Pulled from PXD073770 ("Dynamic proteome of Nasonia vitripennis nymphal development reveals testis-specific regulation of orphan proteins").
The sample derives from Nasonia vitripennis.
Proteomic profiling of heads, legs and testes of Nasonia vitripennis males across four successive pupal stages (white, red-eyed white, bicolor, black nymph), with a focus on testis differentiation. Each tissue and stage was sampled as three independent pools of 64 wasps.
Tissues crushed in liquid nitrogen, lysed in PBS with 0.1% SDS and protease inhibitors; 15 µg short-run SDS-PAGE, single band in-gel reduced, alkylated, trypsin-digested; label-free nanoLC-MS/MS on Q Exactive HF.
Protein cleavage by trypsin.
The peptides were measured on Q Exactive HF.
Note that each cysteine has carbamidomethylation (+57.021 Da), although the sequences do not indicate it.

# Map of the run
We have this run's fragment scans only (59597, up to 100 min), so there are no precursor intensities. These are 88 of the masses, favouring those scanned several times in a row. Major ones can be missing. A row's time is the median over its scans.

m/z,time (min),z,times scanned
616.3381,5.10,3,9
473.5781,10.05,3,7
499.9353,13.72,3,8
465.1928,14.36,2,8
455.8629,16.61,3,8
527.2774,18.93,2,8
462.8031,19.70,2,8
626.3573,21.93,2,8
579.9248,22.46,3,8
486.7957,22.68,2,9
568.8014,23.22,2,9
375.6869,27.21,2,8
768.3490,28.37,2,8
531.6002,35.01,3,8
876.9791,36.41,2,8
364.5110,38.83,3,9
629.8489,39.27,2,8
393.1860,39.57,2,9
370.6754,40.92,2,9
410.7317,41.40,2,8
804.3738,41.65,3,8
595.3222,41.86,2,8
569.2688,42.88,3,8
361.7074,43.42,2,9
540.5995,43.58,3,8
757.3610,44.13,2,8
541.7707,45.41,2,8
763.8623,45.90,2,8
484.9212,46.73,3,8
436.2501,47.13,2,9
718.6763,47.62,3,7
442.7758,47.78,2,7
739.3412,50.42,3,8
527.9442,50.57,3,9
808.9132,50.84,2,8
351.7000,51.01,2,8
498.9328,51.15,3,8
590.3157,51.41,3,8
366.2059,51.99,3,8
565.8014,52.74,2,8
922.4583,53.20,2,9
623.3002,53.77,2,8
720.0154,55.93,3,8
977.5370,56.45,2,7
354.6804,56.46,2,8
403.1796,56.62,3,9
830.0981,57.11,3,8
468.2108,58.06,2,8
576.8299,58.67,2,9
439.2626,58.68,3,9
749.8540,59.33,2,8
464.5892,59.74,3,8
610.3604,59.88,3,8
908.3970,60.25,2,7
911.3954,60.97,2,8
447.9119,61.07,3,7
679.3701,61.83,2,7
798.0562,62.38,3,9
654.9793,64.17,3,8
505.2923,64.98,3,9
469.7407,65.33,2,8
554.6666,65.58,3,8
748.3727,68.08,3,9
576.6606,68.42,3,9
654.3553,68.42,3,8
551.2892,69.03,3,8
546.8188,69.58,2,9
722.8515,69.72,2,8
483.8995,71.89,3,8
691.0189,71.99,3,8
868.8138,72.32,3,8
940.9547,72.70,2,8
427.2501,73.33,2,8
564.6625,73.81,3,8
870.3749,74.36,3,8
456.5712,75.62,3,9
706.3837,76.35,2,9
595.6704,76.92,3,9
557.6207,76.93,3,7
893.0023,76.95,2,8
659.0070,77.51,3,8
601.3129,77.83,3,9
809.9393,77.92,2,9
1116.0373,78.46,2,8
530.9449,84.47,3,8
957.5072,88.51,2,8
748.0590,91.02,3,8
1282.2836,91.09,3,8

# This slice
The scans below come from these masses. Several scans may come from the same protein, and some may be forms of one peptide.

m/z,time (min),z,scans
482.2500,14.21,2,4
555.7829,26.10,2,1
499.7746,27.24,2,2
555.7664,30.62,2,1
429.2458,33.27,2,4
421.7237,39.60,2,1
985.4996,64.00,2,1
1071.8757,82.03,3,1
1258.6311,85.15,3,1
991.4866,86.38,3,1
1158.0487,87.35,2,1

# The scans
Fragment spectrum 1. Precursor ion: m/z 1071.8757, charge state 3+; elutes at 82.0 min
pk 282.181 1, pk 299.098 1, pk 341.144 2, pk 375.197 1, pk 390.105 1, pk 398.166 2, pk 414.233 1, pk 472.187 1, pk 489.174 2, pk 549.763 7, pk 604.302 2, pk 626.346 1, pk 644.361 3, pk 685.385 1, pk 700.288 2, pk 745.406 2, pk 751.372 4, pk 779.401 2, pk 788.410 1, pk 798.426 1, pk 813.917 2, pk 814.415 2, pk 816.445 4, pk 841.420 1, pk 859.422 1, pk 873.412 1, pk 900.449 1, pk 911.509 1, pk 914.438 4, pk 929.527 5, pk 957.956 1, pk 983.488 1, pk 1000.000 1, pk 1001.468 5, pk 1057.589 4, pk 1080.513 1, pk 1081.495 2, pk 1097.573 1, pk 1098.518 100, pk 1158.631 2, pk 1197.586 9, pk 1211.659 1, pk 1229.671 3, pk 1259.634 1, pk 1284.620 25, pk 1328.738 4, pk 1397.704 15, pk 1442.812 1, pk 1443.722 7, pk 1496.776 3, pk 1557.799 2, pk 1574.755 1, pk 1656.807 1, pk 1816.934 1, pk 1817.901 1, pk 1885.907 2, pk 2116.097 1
Sequence: LKDTSVTALQTAVNDCVISVPSYFTQAER
Match probability: 0.99
Not ruled out: none close
Fragment matches:
y3	375.197
NDC internal	390.105
TALQ internal	414.233
VNDC internal	489.174
y9^2+	549.763
y5	604.302
b6-H2O	626.346
b6	644.361
b7	745.406
y6	751.372
b15^2+	779.401
b8-H2O	798.426
b8	816.445
b16^2+	859.422
b17-NH3^2+	900.449
b9-H2O	911.509
y7	914.438
b9	929.527
b19-H2O^2+	1000.000
y8	1001.468
b10	1057.589
y9-H2O	1080.513
y9-NH3	1081.495
y9	1098.518
b11	1158.631
y10	1197.586
b12-H2O	1211.659
b12	1229.671
y11	1284.620
b13	1328.738
y12	1397.704
y13	1496.776
b15	1557.799
y14	1656.807
b20	2116.097

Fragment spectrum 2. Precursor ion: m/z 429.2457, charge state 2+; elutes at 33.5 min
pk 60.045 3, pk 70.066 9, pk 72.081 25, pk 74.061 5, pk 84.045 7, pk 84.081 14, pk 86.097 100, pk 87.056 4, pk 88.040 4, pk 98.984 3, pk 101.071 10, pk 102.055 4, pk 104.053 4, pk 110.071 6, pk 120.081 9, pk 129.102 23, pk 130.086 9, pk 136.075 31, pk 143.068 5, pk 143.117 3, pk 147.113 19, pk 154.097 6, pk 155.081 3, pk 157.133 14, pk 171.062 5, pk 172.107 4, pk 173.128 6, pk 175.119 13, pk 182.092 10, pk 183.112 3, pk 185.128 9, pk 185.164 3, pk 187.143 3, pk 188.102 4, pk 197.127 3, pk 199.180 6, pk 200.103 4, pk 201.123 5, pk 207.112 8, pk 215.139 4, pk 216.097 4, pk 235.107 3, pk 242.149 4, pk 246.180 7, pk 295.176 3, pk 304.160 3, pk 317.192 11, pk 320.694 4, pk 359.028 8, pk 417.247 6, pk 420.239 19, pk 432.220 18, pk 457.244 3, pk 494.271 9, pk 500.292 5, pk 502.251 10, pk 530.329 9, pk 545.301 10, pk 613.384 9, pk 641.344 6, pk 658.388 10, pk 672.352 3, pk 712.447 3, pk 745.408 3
Sequence: QALLDAAR
Match probability: 0.99
Not ruled out: none close
Fragment matches:
imm Q-NH3	84.045
imm L/I	86.097
imm D	88.040
a1	101.071
a2	172.107
y1	175.119
b2-H2O	182.092
b2	200.103
b3-H2O	295.176
y3	317.192
y6-H2O^2+	320.694
p-H2O^2+	420.239
y4	432.220
y5	545.301
y6	658.388

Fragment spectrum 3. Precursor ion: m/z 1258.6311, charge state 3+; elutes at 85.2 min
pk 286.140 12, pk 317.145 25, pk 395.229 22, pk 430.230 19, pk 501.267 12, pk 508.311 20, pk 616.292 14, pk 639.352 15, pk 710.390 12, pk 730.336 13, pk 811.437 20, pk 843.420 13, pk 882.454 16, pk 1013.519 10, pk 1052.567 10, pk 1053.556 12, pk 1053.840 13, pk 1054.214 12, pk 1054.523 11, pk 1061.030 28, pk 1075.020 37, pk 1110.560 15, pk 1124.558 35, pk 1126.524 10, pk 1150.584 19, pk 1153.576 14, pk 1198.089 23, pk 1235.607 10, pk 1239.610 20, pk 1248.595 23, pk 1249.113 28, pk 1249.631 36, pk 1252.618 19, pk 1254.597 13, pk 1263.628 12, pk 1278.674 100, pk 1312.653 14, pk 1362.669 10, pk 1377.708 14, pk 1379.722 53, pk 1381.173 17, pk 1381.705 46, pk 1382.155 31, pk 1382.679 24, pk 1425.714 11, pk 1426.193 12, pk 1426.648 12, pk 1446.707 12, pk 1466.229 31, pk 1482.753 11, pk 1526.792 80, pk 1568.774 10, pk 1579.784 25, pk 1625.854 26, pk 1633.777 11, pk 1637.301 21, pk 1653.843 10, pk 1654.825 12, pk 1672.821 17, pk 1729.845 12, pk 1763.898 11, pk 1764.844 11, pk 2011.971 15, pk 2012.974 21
Sequence: TSQLADGGIGIHVQYLNEDHVFTPEQITAMLFTK
Match probability: 0.99
Not ruled out: none close
Fragment matches:
b3	317.145
y3	395.229
b4	430.230
b5	501.267
y4	508.311
b6	616.292
y5	639.352
y6	710.390
b8	730.336
y7	811.437
b9	843.420
b11	1013.519
y9	1052.567
y18^2+	1061.030
b20^2+	1075.020
b21^2+	1124.558
b12	1150.584
b22^2+	1198.089
b23-H2O^2+	1239.610
b23^2+	1248.595
p-H2O^3+	1252.618
y21-NH3^2+	1254.597
y11	1278.674
y22^2+	1312.653
b14	1377.708
y12	1379.722
y23^2+	1381.173
y25^2+	1466.229
y13	1526.792
y28^2+	1579.784
y14	1625.854
b30^2+	1633.777
y29^2+	1637.301
b16	1653.843
y30^2+	1672.821
b19	2011.971
b19 M+1	2012.974

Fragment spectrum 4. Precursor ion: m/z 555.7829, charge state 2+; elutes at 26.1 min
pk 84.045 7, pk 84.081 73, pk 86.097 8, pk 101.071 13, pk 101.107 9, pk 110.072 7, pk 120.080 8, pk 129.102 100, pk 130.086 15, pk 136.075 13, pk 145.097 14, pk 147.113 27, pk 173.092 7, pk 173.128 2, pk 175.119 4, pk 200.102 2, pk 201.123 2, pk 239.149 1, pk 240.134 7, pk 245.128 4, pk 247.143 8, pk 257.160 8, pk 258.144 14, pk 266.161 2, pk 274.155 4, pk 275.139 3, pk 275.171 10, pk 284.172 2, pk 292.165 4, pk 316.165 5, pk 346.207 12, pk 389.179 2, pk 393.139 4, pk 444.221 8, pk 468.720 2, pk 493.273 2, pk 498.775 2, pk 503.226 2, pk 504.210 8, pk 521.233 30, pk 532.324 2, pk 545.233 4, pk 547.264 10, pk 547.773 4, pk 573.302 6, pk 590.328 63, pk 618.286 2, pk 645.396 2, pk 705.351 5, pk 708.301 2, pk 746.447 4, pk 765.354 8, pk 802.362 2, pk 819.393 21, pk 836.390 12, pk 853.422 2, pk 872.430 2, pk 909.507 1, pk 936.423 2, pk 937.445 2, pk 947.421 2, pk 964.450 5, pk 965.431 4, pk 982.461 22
Sequence: KYNDPFAQK
Match probability: 0.99
Not ruled out: none close
Fragment matches:
imm Q-NH3	84.045
imm K-NH3	84.081
imm Q	101.071
a1	101.107
imm F	120.080
y1-H2O	129.102
y1-NH3	130.086
imm Y	136.075
y1	147.113
AQ internal	200.102
PF internal	245.128
y4^2+	247.143
y2-H2O	257.160
y2-NH3	258.144
b2-H2O	274.155
b2-NH3	275.139
y2	275.171
b2	292.165
PFA internal	316.165
y3	346.207
b3-NH3	389.179
YND internal	393.139
PFAQ internal	444.221
y4	493.273
b4-H2O	503.226
b4-NH3	504.210
b4	521.233
p-NH3^2+	547.264
y5-NH3	573.302
y5	590.328
b5	618.286
y6	705.351
b6	765.354
y7	819.393
b7	836.390
b8-NH3	947.421
b8	964.450
y8-NH3	965.431
y8	982.461

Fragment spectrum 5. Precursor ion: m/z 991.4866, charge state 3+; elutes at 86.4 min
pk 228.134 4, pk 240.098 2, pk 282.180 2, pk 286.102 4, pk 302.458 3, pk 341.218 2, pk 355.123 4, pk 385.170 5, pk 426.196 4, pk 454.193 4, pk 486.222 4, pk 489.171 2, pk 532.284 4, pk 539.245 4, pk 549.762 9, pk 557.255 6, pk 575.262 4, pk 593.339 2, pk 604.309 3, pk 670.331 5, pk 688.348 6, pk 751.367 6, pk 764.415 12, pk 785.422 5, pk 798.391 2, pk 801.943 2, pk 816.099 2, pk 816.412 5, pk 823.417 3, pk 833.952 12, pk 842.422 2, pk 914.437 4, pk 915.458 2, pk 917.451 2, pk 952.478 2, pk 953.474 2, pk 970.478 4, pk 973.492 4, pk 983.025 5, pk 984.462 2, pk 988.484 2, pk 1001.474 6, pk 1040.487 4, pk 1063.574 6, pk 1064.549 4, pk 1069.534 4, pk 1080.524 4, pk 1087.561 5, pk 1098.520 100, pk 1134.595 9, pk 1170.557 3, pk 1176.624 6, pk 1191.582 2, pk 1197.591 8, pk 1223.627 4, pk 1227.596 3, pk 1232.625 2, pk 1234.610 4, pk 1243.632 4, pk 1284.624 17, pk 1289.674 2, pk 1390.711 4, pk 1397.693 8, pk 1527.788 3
Relative to scan 1, this peptide measures about 241.17 Da lighter. The peaks in common include scan 1's y6, y7, y8, y9, y9^2+, y10, y11 and y12. Shifted by that mass: scan 1's b9 to 688.348 (b7 here), b10 to 816.412 (b8 here), b11 to 917.451 (b9 here), b12 to 988.484 (b10 here), b13 to 1087.561 (b11 here).
Sequence: DTSVTALQTAVNDCVISVPSYFTQAER
Match probability: 0.99
Not ruled out: none close
Fragment matches:
b3-H2O	286.102
b4-H2O	385.170
b5-H2O	486.222
y9^2+	549.762
b6-H2O	557.255
b6	575.262
y5	604.309
b7-H2O	670.331
b7	688.348
y6	751.367
b8-H2O	798.391
b8	816.412
y7	914.437
b9	917.451
b10-H2O	970.478
y17-NH3^2+	984.462
b10	988.484
y8	1001.474
b11-H2O	1069.534
y9-H2O	1080.524
b11	1087.561
y9	1098.520
y10	1197.591
y11	1284.624
y12	1397.693

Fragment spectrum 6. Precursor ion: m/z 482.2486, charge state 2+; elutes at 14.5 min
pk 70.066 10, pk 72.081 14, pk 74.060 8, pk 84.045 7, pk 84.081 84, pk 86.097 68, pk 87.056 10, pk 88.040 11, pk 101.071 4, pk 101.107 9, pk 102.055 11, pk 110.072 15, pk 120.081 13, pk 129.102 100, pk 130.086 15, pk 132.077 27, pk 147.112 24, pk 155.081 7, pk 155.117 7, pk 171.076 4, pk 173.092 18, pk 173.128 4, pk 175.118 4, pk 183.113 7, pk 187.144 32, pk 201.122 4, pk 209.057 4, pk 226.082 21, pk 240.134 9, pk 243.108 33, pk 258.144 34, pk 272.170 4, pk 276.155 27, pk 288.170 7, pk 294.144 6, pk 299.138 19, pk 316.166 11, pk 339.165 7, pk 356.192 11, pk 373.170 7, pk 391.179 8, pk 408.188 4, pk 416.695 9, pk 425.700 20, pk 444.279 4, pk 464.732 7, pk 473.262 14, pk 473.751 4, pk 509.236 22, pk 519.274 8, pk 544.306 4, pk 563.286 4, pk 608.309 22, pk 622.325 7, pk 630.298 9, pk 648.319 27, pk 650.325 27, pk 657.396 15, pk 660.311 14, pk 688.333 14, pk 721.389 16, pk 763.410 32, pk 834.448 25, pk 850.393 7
Sequence: NQLVTNM[Oxidation]K
Match probability: 0.99
Not ruled out: none close
Fragment matches:
imm V	72.081
imm T	74.060
imm Q-NH3	84.045
imm K-NH3	84.081
imm L/I	86.097
a1	87.056
imm Q	101.071
imm K	101.107
y1-H2O	129.102
y1-NH3	130.086
y1	147.112
b2-NH3	226.082
b2	243.108
y2	294.144
b3-NH3	339.165
b3	356.192
y3	408.188
y4	509.236
y5-CH4SO	544.306
y5	608.309
y6	721.389

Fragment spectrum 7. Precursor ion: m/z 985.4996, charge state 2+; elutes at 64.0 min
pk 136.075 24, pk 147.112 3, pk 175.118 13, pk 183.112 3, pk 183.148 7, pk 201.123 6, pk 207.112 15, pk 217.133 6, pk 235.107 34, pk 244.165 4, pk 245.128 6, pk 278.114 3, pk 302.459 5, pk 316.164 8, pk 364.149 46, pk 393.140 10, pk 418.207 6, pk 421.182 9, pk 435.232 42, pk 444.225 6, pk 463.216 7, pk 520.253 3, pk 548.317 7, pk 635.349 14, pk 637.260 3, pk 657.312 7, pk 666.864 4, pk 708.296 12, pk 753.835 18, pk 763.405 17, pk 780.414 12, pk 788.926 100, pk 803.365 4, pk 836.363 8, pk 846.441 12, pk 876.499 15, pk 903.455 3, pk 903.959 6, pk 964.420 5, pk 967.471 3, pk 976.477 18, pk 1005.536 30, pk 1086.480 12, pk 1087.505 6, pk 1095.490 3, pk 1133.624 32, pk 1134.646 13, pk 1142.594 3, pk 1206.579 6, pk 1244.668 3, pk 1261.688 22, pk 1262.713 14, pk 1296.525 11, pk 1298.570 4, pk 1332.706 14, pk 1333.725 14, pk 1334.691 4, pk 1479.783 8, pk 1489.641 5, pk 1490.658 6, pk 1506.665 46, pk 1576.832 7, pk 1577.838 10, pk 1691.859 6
Sequence: YNDPFAQKELQSLPYR with an M+1 precursor
Match probability: 0.99
Not ruled out: none close
Fragment matches:
imm Y	136.075
y1	175.118
SL-H2O internal	183.112
SL internal	201.123
PF-CO internal	217.133
PF internal	245.128
b2	278.114
PFA internal	316.164
b3	393.140
y3-NH3	418.207
y3	435.232
PFAQ internal	444.225
y4	548.317
y5	635.349
b5	637.260
y11^2+	666.864
b6	708.296
y6	763.405
y13-NH3^2+	780.414
y13^2+	788.926
b7	836.363
y14^2+	846.441
y7	876.499
y15^2+	903.455
y15^2+ M+1	903.959
p-NH3^2+	976.477
y8	1005.536
y9	1133.624
b10	1206.579
y10-NH3	1244.668
y10	1261.688
y11	1332.706
y12	1479.783
y13	1576.832
y13 M+1	1577.838
y14	1691.859

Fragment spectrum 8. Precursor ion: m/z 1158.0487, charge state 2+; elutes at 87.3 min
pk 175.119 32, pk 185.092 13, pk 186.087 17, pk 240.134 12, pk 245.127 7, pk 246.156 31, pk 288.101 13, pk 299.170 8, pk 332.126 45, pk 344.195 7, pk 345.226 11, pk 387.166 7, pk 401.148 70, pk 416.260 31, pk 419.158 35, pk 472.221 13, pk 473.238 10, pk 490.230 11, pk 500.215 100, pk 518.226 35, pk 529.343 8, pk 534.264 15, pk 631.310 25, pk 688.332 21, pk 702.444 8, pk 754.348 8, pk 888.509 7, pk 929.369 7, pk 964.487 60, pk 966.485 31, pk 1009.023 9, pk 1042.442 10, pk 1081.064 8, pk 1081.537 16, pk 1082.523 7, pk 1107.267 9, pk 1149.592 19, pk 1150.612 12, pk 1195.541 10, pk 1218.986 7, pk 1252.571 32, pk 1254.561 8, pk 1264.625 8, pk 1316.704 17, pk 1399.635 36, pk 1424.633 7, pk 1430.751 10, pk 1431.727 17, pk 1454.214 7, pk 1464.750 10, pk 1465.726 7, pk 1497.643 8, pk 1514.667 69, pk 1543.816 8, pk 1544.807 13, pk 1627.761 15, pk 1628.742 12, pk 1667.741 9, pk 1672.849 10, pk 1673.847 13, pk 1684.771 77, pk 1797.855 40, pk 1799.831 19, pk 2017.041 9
Sequence: [Acetyl]-AAM[Oxidation]SVIGIDFGNDNCYIAVAR
Match probability: 0.99
Not ruled out: none close
Fragment matches:
y1	175.119
b2	185.092
y2	246.156
b3	332.126
y3	345.226
b4-H2O	401.148
y4	416.260
b4	419.158
a5	490.230
b5-H2O	500.215
b5	518.226
y5	529.343
b6	631.310
b7	688.332
y8	966.485
y10	1195.541
y11	1252.571
y12	1399.635
y13-NH3	1497.643
y13	1514.667
y14	1627.761
y15-NH3	1667.741
y15	1684.771
y16	1797.855

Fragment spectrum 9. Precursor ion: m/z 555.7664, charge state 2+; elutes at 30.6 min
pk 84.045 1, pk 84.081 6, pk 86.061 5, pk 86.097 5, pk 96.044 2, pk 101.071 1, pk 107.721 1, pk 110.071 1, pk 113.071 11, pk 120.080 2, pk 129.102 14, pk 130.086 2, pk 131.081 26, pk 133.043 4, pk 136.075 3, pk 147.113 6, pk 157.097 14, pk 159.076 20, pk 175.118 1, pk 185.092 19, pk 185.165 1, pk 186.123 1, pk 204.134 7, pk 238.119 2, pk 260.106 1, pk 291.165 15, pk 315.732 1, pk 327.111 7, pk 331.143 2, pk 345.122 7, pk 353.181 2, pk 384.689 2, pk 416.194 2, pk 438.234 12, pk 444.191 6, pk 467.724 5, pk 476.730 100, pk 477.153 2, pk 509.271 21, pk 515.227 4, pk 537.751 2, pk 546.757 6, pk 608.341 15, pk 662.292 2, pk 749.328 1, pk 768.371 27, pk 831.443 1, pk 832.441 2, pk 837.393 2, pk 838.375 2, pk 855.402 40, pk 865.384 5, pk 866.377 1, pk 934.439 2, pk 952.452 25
Sequence: GTPSCVAFSGK
Match probability: 0.99
Not ruled out: none close
Fragment matches:
imm K-NH3	84.081
imm F	120.080
y1-H2O	129.102
y1-NH3	130.086
a2	131.081
imm C(cam)	133.043
y1	147.113
PS-CO internal	157.097
b2	159.076
PS internal	185.092
y2-H2O	186.123
y2	204.134
b3-H2O	238.119
CV internal	260.106
y3	291.165
PSC-H2O internal	327.111
CVA internal	331.143
PSC internal	345.122
y7^2+	384.689
y4	438.234
PSCV internal	444.191
y9-H2O^2+	467.724
y9^2+	476.730
y5	509.271
PSCVA internal	515.227
p-H2O^2+	546.757
y6	608.341
PSCVAF internal	662.292
y7	768.371
y8-H2O	837.393
y8-NH3	838.375
y8	855.402
y9-H2O	934.439
y9	952.452

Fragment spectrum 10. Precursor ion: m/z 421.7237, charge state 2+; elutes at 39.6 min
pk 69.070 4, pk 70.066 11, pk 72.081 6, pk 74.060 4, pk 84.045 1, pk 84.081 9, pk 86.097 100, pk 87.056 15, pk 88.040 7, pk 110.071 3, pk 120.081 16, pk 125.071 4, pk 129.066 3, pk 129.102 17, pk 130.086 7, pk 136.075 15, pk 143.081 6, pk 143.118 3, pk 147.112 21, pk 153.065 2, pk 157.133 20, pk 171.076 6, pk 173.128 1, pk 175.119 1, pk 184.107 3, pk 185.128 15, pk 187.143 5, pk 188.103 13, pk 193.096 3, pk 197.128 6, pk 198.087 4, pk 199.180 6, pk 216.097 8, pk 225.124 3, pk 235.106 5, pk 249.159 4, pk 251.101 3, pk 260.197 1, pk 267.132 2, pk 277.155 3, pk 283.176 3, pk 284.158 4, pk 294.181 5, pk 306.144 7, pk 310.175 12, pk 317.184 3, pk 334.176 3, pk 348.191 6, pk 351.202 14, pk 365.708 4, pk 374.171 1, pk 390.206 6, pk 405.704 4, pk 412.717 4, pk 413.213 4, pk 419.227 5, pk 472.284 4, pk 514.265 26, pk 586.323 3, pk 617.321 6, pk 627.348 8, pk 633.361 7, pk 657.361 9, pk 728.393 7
Sequence: NTIYGFK
Match probability: 0.99
Not ruled out: none close
Fragment matches:
imm T	74.060
imm K-NH3	84.081
imm L/I	86.097
a1	87.056
imm F	120.081
y1-H2O	129.102
y1-NH3	130.086
imm Y	136.075
y1	147.112
a2	188.103
b2-H2O	198.087
b2	216.097
y2-NH3	277.155
y2	294.181
y3-NH3	334.176
y3	351.202
p-H2O^2+	412.717
p-NH3^2+	413.213
y4	514.265
y5	627.348
y6	728.393

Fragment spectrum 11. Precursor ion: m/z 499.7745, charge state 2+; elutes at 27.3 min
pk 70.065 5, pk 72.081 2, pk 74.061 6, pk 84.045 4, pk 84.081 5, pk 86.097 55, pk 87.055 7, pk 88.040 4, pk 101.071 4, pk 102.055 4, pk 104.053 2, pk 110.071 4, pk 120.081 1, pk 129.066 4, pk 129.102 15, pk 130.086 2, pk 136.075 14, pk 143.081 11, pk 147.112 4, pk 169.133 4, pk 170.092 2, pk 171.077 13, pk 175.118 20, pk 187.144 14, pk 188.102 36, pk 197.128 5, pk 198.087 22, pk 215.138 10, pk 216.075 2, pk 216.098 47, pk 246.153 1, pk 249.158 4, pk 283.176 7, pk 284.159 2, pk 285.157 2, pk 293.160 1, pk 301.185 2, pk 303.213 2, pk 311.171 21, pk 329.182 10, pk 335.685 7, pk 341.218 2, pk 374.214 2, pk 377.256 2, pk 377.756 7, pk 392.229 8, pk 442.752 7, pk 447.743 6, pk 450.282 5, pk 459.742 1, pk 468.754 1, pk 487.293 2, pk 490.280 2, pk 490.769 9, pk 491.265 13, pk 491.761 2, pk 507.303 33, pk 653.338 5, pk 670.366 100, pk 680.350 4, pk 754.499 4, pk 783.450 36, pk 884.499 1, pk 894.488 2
Relative to scan 10, this peptide measures about 156.10 Da heavier. Shared peaks include scan 10's b2. Shifted by that mass: scan 10's y1 to 303.213 (y2 here), y2 to 450.282 (y3 here), y3 to 507.303 (y4 here), y4 to 670.366 (y5 here), y5 to 783.450 (y6 here).
Sequence: NTIYGFKR
Match probability: 0.99
Not ruled out: none close
Fragment matches:
imm T	74.061
imm K-NH3	84.081
imm L/I	86.097
a1	87.055
imm F	120.081
imm Y	136.075
y1	175.118
TI-CO internal	187.144
a2	188.102
TI-H2O internal	197.128
b2-H2O	198.087
TI internal	215.138
b2	216.098
a3	301.185
y2	303.213
b3-H2O	311.171
b3	329.182
y5^2+	335.685
y6^2+	392.229
y7^2+	442.752
y3	450.282
y4-NH3	490.280
p-H2O^2+	490.769
p-NH3^2+	491.265
y4	507.303
y5-NH3	653.338
y5	670.366
y6	783.450
y7	884.499

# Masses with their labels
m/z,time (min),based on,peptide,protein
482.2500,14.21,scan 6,NQLVTNM[Oxidation]K,97 kDa heat shock protein (A0A7M7H8Q3)
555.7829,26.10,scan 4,KYNDPFAQK,97 kDa heat shock protein (A0A7M7H8Q3)
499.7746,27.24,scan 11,NTIYGFKR,97 kDa heat shock protein (A0A7M7H8Q3)
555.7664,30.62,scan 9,GTPSCVAFSGK,97 kDa heat shock protein (A0A7M7H8Q3)
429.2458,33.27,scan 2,QALLDAAR,97 kDa heat shock protein (A0A7M7H8Q3)
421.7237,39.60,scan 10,NTIYGFK,97 kDa heat shock protein (A0A7M7H8Q3)
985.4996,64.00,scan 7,YNDPFAQKELQSLPYR with an M+1 precursor,97 kDa heat shock protein (A0A7M7H8Q3)
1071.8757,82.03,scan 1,LKDTSVTALQTAVNDCVISVPSYFTQAER,97 kDa heat shock protein (A0A7M7H8Q3)
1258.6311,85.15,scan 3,TSQLADGGIGIHVQYLNEDHVFTPEQITAMLFTK,97 kDa heat shock protein (A0A7M7H8Q3)
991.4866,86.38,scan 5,DTSVTALQTAVNDCVISVPSYFTQAER,97 kDa heat shock protein (A0A7M7H8Q3)
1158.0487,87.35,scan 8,[Acetyl]-AAM[Oxidation]SVIGIDFGNDNCYIAVAR,97 kDa heat shock protein (A0A7M7H8Q3)

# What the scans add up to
- Scans 1, 2, 3, 4, 5, 6, 7, 8, 9, 10 and 11: 11 peptides of 97 kDa heat shock protein (A0A7M7H8Q3). These scans cover residues 2-22, 37-47, 57-72 and 77-164 of its 859 residues.